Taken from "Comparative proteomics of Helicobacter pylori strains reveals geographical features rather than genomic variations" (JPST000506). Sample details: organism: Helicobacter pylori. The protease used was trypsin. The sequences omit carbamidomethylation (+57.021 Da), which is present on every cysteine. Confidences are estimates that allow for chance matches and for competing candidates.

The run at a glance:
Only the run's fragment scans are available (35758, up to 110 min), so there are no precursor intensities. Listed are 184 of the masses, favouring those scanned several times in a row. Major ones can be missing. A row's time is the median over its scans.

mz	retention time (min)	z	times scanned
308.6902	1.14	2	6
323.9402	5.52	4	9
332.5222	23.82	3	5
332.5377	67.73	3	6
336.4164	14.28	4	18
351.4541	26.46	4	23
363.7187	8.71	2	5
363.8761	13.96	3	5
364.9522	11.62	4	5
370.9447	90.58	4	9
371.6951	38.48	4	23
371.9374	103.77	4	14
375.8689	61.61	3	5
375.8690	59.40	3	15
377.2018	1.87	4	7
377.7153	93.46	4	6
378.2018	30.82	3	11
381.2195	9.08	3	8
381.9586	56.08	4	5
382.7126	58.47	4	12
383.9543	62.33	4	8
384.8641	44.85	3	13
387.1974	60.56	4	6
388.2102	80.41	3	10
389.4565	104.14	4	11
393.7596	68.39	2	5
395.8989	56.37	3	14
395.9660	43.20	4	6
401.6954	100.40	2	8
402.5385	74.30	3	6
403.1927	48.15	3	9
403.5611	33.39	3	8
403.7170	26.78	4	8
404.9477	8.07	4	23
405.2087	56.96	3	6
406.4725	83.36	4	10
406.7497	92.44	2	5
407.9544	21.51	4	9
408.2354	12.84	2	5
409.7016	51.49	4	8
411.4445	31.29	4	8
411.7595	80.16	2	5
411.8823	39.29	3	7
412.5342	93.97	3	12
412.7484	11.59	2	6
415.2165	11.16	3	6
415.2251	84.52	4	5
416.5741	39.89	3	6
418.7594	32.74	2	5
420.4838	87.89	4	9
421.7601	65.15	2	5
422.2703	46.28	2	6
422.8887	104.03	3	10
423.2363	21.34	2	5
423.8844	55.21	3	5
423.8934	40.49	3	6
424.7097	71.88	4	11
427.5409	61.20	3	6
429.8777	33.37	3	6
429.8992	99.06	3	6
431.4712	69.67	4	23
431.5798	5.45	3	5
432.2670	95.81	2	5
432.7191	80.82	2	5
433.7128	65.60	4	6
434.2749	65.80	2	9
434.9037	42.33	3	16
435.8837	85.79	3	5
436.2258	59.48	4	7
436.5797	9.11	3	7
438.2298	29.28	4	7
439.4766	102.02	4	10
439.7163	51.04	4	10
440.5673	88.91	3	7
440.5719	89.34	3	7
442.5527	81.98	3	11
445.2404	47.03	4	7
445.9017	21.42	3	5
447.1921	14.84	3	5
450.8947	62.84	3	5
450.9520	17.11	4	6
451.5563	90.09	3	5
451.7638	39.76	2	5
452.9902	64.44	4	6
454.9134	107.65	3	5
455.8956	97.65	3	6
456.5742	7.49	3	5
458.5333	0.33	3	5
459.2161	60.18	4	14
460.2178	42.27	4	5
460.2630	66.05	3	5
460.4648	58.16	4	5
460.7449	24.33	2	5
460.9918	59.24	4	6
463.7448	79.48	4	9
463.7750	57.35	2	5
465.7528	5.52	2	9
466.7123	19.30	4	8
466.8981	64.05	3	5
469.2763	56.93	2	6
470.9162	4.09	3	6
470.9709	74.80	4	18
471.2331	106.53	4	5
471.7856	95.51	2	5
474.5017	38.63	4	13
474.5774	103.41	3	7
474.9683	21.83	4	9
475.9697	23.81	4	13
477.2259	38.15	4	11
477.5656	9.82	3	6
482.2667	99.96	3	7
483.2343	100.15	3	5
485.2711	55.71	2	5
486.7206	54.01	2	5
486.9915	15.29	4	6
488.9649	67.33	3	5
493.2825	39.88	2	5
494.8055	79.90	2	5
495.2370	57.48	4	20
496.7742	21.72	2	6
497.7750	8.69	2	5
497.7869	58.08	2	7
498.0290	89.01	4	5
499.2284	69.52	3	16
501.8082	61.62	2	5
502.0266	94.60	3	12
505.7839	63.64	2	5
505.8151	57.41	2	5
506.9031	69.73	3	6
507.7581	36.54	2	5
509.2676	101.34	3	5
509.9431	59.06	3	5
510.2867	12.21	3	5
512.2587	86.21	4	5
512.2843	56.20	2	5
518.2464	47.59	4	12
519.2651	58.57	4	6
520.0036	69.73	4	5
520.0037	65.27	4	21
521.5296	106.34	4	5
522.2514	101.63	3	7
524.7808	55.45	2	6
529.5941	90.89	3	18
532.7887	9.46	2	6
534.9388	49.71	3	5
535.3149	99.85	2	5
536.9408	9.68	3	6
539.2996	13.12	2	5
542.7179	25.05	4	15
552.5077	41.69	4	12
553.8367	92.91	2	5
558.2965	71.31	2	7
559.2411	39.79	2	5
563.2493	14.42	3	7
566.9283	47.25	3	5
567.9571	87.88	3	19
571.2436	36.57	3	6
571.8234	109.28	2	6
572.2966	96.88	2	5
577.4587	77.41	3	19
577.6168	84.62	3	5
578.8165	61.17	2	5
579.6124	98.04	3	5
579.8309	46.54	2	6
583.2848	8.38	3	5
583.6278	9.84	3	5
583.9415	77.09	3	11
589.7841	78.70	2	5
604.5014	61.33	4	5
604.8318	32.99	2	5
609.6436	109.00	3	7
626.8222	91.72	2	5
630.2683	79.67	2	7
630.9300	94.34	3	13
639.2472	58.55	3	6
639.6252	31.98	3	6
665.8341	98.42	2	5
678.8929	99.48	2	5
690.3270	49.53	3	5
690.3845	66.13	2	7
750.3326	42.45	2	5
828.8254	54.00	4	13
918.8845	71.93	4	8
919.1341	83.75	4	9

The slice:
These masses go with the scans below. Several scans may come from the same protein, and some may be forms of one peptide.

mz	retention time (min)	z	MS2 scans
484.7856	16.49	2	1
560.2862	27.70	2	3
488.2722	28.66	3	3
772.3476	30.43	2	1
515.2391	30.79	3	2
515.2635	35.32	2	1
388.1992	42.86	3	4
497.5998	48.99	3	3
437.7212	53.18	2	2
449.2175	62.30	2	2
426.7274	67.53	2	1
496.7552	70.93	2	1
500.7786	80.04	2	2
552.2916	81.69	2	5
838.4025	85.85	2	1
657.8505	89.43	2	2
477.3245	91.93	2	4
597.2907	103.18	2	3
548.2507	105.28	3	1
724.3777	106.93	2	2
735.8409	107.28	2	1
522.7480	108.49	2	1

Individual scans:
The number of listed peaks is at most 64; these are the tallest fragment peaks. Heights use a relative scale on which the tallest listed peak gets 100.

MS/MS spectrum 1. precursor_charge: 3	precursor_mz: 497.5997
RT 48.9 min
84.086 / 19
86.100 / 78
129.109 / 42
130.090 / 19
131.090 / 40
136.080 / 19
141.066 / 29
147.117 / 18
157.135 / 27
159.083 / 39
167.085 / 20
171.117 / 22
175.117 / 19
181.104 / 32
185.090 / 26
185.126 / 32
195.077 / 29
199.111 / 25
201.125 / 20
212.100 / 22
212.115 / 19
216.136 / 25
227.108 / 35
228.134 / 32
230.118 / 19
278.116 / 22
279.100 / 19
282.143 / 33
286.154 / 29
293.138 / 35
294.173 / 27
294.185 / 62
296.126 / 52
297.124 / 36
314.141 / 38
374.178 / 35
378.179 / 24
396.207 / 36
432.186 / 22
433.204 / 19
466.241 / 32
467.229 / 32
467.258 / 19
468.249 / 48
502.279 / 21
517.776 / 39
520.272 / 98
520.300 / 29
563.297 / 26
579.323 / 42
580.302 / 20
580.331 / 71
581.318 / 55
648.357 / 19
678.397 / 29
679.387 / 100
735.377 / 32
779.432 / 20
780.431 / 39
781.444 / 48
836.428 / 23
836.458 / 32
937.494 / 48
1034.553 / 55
Candidate: ASAINPTTSKPEFK 0.99
Assigned peaks:
b2-18	141.066
b3-18	212.100
y3(2+)	212.115
b3	230.118
y2	294.185
y9(2+)	517.776
y4	520.272
y7	836.458
y8	937.494
y9	1034.553

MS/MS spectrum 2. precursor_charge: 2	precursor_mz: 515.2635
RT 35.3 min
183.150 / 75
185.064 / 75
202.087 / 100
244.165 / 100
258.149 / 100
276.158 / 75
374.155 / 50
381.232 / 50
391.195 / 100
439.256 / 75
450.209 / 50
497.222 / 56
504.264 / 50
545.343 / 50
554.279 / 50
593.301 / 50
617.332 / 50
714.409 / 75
Candidate: SNNPLIDEK 0.90
Assigned peaks:
y2-18	258.149
y2	276.158
y3-17	374.155
int PLID	439.256
y4	504.264
y6	714.409

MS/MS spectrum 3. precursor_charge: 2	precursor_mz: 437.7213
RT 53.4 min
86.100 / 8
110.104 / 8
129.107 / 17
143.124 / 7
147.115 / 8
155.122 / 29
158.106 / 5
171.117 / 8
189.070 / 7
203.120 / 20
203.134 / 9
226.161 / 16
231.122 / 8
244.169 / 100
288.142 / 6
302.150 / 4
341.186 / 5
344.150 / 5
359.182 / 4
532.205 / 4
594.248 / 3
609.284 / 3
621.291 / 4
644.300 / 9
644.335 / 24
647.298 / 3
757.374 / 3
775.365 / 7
Candidate: VMGLDDPK 0.99
Assigned peaks:
y1	147.115
int MG	189.070
b2	231.122
y2	244.169
b3	288.142
y3-18	341.186
int LDD	344.150
y6	644.335
y7-18	757.374

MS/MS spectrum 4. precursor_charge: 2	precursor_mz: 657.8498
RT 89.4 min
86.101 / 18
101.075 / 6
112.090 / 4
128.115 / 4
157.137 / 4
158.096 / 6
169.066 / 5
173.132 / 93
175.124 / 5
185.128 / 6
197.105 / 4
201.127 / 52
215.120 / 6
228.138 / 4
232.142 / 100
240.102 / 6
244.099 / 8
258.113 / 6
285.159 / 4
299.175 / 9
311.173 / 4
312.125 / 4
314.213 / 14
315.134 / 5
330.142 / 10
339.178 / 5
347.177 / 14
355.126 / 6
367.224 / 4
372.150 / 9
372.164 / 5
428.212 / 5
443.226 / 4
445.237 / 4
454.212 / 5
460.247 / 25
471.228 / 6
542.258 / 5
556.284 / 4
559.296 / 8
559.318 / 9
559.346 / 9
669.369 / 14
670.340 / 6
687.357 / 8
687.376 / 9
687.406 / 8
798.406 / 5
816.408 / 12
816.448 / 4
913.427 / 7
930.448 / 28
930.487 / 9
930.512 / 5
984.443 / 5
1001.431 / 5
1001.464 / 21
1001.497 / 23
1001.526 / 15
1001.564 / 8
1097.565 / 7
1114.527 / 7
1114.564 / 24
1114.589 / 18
Candidate: TVLANEQVIDGR 0.99
Assigned peaks:
int LA	185.128
b2	201.127
y2	232.142
b3	314.213
y3-17	330.142
int NEQ	372.150
int LANE	428.212
y4-17	443.226
y4	460.247
y5	559.318
y6-18	669.369
y6-17	670.340
y6	687.376
y7-18	798.406
y7	816.408
y8-17	913.427
y8	930.448
y9	1001.497
y10-17	1097.565
y10	1114.589

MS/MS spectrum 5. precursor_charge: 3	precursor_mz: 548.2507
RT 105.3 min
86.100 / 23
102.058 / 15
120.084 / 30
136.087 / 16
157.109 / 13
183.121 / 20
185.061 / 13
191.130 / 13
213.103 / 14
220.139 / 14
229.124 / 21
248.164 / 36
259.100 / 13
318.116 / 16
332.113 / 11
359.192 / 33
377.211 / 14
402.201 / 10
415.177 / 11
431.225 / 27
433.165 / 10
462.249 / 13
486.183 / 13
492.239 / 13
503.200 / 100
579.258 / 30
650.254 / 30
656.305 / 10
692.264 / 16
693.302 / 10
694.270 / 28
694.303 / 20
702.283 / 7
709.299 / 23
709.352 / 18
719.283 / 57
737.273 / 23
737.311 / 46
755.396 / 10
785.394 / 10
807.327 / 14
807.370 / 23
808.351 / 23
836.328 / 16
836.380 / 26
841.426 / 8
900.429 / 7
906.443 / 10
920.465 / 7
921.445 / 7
Candidate: RACDFSVLDSDETK 0.90
Assigned peaks:
immonium F	120.084
y2	248.164
int SDE	332.113
y3-18	359.192
y3	377.211
b4-17	486.183
y4	492.239
b4	503.200
y5	579.258
y6	694.303
b6-18	719.283
b6	737.311
y7	807.370
b7	836.380
y8	906.443

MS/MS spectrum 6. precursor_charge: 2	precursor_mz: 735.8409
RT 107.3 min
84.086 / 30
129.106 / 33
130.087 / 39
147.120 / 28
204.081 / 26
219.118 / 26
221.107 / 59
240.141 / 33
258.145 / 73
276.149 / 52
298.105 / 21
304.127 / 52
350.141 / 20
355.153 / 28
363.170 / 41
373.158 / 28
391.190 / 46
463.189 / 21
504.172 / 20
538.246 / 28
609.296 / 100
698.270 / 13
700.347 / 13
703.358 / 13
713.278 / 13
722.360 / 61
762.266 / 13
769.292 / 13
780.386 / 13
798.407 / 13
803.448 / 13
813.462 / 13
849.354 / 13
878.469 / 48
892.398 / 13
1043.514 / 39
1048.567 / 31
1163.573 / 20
Candidate: AATDSM(ox)GVIAFDEK 0.90
Assigned peaks:
y1-17	130.087
y2-18	258.145
y4	538.246
y5	609.296
y6	722.360
y8	878.469

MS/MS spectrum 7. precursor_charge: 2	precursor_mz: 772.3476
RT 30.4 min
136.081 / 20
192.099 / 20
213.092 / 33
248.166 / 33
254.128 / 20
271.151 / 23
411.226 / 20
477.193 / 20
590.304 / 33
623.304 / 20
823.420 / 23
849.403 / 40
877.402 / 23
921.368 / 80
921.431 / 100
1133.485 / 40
Candidate: NREFATSDPDYTK 0.90
Assigned peaks:
b2-17	254.128
b2	271.151
y3	411.226
y5	623.304
b10	1133.485

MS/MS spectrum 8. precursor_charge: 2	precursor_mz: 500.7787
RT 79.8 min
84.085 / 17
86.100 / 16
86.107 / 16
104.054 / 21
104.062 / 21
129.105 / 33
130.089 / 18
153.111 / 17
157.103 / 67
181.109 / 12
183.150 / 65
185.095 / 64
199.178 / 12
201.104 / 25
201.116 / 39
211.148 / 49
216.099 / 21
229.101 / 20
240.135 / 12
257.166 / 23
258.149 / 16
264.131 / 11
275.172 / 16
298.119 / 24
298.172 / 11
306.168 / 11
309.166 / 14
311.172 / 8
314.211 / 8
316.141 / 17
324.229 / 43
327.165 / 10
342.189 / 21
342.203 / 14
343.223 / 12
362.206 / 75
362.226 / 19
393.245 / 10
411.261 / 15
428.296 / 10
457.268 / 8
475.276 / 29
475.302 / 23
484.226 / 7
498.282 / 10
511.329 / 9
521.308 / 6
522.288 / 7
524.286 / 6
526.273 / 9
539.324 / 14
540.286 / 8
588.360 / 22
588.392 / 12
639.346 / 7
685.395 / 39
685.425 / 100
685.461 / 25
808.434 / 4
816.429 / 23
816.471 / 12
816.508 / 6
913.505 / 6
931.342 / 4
Candidate: SPMPLISQK 0.99
Assigned peaks:
immonium M	104.054
b2	185.095
y2-17	258.149
y2	275.172
b3-18	298.119
int LIS	314.211
int PLI	324.229
y3	362.206
int PLIS	411.261
y8(2+)	457.268
b5	526.273
int PLISQ	539.324
y5	588.360
b6	639.346
y6	685.425
y7	816.471
y8	913.505

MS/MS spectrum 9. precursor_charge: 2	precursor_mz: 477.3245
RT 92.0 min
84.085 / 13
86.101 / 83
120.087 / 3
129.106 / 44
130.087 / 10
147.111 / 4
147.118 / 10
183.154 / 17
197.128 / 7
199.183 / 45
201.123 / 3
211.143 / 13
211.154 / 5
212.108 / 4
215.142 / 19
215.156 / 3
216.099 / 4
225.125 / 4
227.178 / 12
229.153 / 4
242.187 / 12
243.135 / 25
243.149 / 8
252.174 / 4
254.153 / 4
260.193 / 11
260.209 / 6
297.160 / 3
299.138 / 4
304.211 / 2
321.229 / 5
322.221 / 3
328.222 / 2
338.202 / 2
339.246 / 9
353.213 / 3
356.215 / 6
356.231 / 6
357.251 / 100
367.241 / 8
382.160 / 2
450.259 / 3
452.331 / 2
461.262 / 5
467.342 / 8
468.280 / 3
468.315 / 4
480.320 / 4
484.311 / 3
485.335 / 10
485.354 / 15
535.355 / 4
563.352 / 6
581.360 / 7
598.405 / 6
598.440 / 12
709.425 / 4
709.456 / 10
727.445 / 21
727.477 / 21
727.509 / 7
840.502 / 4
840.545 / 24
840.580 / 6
Candidate: ILEIKPLK 0.99
Assigned peaks:
y1-17	130.087
y1	147.111
a2	199.183
b2	227.178
y2-18	242.187
y2	260.193
a3	328.222
b3-18	338.202
b3	356.215
y3	357.251
int EIKP	468.280
p-18(2+)	468.315
int LEIK	484.311
y4	485.354
y5	598.440
y6-18	709.456
y6	727.477
y7	840.545

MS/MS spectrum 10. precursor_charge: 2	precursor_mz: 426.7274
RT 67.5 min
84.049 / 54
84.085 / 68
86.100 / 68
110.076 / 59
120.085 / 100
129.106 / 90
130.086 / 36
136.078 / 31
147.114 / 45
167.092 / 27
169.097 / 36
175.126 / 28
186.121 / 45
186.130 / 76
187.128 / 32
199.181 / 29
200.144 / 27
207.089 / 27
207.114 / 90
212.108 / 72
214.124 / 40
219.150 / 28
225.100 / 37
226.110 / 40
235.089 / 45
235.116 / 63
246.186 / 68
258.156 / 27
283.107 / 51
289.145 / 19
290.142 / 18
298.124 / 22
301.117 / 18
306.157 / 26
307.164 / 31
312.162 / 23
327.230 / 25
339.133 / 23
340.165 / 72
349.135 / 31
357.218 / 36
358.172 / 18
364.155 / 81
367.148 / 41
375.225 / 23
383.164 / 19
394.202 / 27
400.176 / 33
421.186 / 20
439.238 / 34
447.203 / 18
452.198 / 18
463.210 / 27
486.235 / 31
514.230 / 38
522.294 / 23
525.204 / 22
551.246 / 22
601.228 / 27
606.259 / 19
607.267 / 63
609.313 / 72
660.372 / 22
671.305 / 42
Candidate: SGVSFEVK 0.90
Assigned peaks:
y1-17	130.086
y1	147.114
y2	246.186
y3-18	357.218
y3	375.225
y4	522.294
b6	607.267
y5	609.313

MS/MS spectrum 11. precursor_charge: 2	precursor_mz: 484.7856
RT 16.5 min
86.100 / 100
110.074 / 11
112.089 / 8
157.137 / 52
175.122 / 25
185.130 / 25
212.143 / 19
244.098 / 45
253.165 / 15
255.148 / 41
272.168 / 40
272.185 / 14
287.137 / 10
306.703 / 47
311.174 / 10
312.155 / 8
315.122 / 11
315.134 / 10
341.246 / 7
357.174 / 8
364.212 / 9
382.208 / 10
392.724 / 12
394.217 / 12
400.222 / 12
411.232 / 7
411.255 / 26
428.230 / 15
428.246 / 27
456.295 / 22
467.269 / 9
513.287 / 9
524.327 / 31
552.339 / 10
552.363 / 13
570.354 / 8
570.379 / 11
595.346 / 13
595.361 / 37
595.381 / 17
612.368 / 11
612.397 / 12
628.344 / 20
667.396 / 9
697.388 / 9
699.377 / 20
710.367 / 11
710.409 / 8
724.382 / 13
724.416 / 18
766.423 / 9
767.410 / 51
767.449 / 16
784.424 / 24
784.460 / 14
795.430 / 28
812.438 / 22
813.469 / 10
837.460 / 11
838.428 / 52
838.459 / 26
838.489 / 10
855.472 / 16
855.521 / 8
Candidate: no peptide assigned

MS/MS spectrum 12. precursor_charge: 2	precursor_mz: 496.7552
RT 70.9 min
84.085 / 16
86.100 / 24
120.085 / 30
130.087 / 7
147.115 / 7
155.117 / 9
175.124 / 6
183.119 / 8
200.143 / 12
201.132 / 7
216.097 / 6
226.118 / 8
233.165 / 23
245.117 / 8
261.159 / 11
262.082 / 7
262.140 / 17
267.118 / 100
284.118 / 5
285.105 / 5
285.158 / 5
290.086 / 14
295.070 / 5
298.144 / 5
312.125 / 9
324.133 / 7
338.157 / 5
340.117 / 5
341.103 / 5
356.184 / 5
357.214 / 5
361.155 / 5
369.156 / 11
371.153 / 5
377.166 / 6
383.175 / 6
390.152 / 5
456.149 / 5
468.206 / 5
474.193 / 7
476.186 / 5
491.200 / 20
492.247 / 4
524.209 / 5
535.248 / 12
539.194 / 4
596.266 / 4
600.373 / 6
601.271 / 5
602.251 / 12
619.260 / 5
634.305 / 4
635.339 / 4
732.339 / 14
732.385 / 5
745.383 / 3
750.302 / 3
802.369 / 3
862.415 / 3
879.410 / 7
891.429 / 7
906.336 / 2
Candidate: LFLQNDDK 0.99
Assigned peaks:
y1-17	130.087
y1	147.115
a2	233.165
y2-17	245.117
b2	261.159
y2	262.140
y3	377.166
y4	491.200
y5-17	602.251
y5	619.260
y6	732.339
y7	879.410

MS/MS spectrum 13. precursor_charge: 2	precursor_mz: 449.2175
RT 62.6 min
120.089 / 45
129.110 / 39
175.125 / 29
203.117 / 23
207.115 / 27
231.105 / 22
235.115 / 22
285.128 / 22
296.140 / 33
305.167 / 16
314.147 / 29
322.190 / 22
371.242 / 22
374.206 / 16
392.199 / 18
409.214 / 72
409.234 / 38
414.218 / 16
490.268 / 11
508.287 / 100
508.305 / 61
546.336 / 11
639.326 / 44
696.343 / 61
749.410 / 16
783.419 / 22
Candidate: GGSGMVSFR 0.99
Assigned peaks:
y2	322.190
y7(2+)	392.199
y3	409.214
y4-18	490.268
y4	508.287
y5	639.326
y6	696.343

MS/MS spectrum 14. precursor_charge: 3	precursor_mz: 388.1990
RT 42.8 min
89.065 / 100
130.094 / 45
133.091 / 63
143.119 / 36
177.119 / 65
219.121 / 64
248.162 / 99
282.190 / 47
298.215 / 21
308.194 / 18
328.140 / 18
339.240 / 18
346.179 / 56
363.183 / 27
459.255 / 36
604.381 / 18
Candidate: M(ox)VVIEDPDTK 0.85
Assigned peaks:
y2	248.162
b3	346.179
y3	363.183
b4	459.255

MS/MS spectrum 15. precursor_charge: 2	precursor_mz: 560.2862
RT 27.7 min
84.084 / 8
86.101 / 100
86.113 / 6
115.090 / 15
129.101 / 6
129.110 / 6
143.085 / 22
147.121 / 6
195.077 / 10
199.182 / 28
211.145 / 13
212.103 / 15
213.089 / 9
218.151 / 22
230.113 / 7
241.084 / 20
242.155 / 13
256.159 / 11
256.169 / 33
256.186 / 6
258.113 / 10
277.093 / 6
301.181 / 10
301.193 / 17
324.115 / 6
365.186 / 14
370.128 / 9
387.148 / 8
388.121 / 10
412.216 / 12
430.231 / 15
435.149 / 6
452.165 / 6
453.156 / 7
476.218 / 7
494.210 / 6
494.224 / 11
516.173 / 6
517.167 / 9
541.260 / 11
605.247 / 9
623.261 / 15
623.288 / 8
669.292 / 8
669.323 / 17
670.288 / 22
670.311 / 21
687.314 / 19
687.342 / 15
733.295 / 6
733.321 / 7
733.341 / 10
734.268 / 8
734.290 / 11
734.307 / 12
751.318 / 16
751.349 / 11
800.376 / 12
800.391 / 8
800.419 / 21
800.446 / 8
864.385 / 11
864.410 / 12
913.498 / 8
Candidate: AALIQEEM(ox)AK 0.99
Assigned peaks:
y1-18	129.101
y2	218.151
b3	256.169
y3	365.186
y4-64	430.231
y4-18	476.218
y4	494.224
y5	623.261
y6-18	733.321
y6-17	734.307
y6	751.318
y7	864.410
y8-64	913.498

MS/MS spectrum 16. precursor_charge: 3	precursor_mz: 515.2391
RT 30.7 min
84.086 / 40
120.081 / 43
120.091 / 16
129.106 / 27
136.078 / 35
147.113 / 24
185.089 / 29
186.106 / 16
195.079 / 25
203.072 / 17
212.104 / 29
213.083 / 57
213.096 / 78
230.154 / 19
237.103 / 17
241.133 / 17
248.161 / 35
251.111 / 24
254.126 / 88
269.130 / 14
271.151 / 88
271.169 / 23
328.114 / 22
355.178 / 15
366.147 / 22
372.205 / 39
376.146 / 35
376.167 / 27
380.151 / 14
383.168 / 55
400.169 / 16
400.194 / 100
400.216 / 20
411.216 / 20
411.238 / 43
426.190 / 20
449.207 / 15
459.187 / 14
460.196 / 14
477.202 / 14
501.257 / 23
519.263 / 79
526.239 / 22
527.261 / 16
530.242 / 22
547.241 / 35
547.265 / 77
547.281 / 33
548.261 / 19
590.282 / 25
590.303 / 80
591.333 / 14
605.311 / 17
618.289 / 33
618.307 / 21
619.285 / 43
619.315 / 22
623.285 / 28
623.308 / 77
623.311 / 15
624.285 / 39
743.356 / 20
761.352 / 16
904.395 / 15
Same neutral mass as scan 7, in a different charge state and at about the same time. Shared peaks include scan 7's b2, y3 and y5.
Candidate: NREFATSDPDYTK 0.99
Assigned peaks:
immonium F	120.081
b2(2+)	136.078
y1	147.113
y2-18	230.154
y2	248.161
b2-17	254.126
b2	271.151
int DPD	328.114
a3	372.205
b3-17	383.168
b3	400.194
y3	411.216
int PDYT	477.202
b4-17	530.242
b4	547.265
a5	590.303
b5	618.307
y5	623.308
b8-17	904.395

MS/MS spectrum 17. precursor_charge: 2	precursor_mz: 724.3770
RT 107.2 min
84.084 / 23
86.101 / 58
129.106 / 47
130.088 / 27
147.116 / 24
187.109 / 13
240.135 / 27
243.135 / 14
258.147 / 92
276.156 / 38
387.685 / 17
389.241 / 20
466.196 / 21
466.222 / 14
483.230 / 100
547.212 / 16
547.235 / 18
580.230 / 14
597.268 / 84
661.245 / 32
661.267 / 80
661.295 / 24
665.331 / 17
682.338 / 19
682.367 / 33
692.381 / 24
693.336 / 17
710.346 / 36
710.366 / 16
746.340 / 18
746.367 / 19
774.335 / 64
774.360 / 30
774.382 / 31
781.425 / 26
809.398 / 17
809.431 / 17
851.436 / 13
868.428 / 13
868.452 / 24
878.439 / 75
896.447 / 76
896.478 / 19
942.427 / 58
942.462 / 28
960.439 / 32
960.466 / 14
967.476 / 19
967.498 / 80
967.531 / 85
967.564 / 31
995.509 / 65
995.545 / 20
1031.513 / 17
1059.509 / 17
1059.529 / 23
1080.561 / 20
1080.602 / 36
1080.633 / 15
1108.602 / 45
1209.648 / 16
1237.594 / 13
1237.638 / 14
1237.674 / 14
Candidate: RM(ox)QDNLVSVIEK 0.99
Assigned peaks:
y1-17	130.088
y2-18	258.147
y2	276.156
b6(2+)	387.685
y3	389.241
b4-64	483.230
b4	547.235
b5	661.267
p-64(2+)	692.381
b6-64	710.366
a6	746.367
b6	774.360
b7-64	809.431
b8-18	942.462
b8	960.466
b9	1059.529

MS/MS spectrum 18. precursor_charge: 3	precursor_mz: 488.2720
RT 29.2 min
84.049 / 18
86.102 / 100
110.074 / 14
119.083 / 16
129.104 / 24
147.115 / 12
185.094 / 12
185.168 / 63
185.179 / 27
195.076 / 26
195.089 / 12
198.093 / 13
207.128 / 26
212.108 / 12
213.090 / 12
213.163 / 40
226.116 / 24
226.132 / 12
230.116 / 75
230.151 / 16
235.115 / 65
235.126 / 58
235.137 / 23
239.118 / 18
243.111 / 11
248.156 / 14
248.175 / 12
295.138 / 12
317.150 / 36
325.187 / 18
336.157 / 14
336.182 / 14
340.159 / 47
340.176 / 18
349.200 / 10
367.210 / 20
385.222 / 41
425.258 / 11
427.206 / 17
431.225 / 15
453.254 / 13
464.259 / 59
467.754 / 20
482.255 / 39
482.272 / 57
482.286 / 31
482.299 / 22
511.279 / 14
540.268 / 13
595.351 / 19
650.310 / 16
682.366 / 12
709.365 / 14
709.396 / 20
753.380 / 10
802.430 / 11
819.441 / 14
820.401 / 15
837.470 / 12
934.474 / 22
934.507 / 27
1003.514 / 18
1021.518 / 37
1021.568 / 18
Candidate: VITQSPQNLPHTK 0.99
Assigned peaks:
immonium H	110.074
y1	147.115
a2	185.168
b2	213.163
y2-18	230.151
y2	248.156
int NLP	325.187
int PQN	340.159
y3-18	367.210
y3	385.222
y4-18	464.259
y8(2+)	467.754
y4	482.272
y9(2+)	511.279
y5	595.351
y12(2+)	682.366
y6	709.396
y7-18	819.441
y7	837.470
y8	934.507
y9-18	1003.514

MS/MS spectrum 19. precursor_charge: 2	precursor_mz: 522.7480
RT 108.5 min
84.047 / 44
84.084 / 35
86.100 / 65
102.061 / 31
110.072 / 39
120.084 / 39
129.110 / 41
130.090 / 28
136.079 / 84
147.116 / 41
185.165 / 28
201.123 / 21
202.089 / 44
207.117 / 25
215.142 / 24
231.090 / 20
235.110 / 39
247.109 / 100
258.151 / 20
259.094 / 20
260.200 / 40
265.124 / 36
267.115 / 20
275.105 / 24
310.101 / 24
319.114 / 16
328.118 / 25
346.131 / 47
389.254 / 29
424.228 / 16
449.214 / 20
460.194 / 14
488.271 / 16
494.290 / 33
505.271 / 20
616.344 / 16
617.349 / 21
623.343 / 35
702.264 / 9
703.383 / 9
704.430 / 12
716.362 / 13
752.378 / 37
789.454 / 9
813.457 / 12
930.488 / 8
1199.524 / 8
Candidate: EYEESFLK 0.98
Assigned peaks:
immonium F	120.084
y2	260.200
b2-18	275.105
y3-18	389.254
y7-18(2+)	449.214
y4	494.290
y5	623.343
y6	752.378

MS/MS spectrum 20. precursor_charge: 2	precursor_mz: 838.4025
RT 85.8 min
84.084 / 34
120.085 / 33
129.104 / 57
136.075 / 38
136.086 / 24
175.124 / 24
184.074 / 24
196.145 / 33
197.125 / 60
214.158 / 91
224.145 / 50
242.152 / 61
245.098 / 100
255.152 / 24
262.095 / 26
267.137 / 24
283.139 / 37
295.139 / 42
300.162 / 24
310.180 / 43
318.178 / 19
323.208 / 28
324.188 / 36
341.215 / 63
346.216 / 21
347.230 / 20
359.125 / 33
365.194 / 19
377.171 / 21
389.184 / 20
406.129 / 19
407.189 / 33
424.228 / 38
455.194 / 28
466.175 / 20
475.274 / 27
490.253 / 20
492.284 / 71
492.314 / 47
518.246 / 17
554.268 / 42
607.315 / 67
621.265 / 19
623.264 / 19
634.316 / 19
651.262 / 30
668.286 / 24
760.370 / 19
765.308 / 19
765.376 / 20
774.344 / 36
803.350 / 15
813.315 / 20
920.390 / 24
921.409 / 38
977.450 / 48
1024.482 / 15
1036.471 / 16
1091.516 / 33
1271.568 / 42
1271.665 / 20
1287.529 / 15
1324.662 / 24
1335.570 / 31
Candidate: QLVPM(ox)NPDNQVNYK 0.90
Assigned peaks:
immonium Y	136.075
a2	214.158
b2	242.152
y2	310.180
b3-18	323.208
b3-17	324.188
b3	341.215
y3-17	407.189
y5-17	634.316
y6	765.376
y8	977.450
y9	1091.516

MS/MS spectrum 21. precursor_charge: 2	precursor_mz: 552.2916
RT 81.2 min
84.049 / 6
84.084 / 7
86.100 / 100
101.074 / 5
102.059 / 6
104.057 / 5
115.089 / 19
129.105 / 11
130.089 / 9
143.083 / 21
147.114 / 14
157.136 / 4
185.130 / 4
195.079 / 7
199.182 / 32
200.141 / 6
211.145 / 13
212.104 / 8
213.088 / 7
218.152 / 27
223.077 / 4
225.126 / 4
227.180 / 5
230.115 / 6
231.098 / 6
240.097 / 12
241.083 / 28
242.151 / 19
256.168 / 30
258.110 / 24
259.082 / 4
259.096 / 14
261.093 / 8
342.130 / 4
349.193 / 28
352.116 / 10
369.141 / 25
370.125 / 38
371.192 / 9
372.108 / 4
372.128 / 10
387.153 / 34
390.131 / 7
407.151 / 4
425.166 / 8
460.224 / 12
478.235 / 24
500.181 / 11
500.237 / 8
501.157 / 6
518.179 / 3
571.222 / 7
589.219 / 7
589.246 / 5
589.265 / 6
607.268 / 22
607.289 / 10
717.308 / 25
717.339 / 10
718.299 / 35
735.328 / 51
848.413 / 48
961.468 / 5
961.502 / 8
Relative to scan 15, the neutral mass is about 15.99 Da lighter. The peaks in common include scan 15's b3 and y2. Shifted by that mass: that scan's y3 to 349.193, y4 to 478.235, y5 to 607.268, y6 to 735.328, y7 to 848.413.
Candidate: AALIQEEMAK 0.99
Assigned peaks:
a2	115.089
y1-17	130.089
b2	143.083
y1	147.114
y2-18	200.141
y2	218.152
b3	256.168
y3	349.193
int QEE-18	369.141
int IQE	371.192
int QEE	387.153
y4-18	460.224
y4	478.235
int IQEE	500.237
y5-18	589.265
y5	607.268
y6-18	717.339
y6-17	718.299
y6	735.328
y7	848.413
y8	961.502

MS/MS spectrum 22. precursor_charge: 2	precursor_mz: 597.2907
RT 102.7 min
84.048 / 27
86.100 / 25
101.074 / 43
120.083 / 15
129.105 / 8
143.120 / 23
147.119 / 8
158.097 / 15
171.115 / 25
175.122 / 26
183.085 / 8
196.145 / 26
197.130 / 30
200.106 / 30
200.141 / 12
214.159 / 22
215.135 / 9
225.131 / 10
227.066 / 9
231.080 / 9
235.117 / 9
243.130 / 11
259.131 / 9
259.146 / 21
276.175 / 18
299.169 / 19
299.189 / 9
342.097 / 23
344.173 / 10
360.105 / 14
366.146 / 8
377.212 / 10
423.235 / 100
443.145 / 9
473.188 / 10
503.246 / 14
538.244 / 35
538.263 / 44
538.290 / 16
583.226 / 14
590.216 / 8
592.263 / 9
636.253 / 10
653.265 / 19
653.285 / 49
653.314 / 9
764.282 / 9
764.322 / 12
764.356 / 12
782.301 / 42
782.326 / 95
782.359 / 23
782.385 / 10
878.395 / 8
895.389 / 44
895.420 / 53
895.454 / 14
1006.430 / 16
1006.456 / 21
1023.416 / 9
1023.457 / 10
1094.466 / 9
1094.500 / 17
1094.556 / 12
Candidate: VAQIEDDFTR 0.99
Assigned peaks:
immonium F	120.083
a2	143.120
b2	171.115
y1	175.122
b3	299.169
int EDD	360.105
y3	423.235
int IEDD	473.188
y4	538.263
y5-17	636.253
y5	653.285
y6-18	764.322
y6	782.326
y7-17	878.395
y7	895.420
y8-17	1006.456
y8	1023.457
y9	1094.500

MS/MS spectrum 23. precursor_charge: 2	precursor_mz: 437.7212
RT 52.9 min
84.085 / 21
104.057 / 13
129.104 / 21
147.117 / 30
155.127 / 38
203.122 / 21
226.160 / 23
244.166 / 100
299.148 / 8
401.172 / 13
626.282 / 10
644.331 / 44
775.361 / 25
Candidate: VMGLDDPK 0.90
Assigned peaks:
y1-18	129.104
a2	203.122
y2	244.166
y6	644.331
y7	775.361

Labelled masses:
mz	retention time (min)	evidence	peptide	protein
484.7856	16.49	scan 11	no label	-
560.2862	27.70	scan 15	AALIQEEM(ox)AK	dsbK
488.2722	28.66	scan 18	VITQSPQNLPHTK	leuS
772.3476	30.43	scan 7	NREFATSDPDYTK	leuS
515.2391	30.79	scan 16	NREFATSDPDYTK	leuS
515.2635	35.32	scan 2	SNNPLIDEK	Bifunctional anthranilate synthase component I family protein/aminotransferase class IV (A0AAW9KJ39)
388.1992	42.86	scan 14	M(ox)VVIEDPDTK	dsbK
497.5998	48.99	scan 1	ASAINPTTSKPEFK	a variant or close relative of leuS
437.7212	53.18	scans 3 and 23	VMGLDDPK	trpS
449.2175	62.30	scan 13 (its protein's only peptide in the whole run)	GGSGMVSFR	obg (rests on one peptide)
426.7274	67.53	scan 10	SGVSFEVK	Restriction endonuclease (A0AAW8XEG7)
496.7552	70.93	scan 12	LFLQNDDK	Bifunctional anthranilate synthase component I family protein/aminotransferase class IV (A0AAW9KJ39)
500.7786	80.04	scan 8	SPMPLISQK	proC
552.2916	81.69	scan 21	AALIQEEMAK	dsbK
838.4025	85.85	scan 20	QLVPM(ox)NPDNQVNYK	Restriction endonuclease (A0AAW8XEG7)
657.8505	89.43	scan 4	TVLANEQVIDGR	leuS
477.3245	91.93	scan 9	ILEIKPLK	dsbK
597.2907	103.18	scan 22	VAQIEDDFTR	motA
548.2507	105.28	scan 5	RACDFSVLDSDETK	uvrD
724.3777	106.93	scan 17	RM(ox)QDNLVSVIEK	dsbK
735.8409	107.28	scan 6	AATDSM(ox)GVIAFDEK	a variant or close relative of trpS
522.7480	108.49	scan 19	EYEESFLK	Bifunctional anthranilate synthase component I family protein/aminotransferase class IV (A0AAW9KJ39)

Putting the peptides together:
- Scans 1, 4, 7, 16 and 18: 4 peptides of Leucine--tRNA ligase (leuS, P56457) or of its close relatives.
- Scans 2, 12 and 19: 3 peptides of Bifunctional anthranilate synthase component I family protein/aminotransferase class IV (RGC63_03030, A0AAW9KJ39). These scans cover residues 188-196, 199-206 and 345-352 of its 567 residues.
- Scans 3, 6 and 23: 2 peptides of Tryptophan--tRNA ligase (trpS, A0ABD7CDE8) or of its close relatives.
- Scans 9, 14, 15, 17 and 21: 4 peptides of Protein disulfide-isomerase DsbK (dsbK, A0A7K1NYD7). These scans cover residues 30-41, 49-56, 63-72 and 194-203 of its 265 residues.
- Scans 10 and 20: 2 peptides of Restriction endonuclease (RGC53_05350, A0AAW8XEG7). These scans cover residues 73-80 and 144-157 of its 182 residues.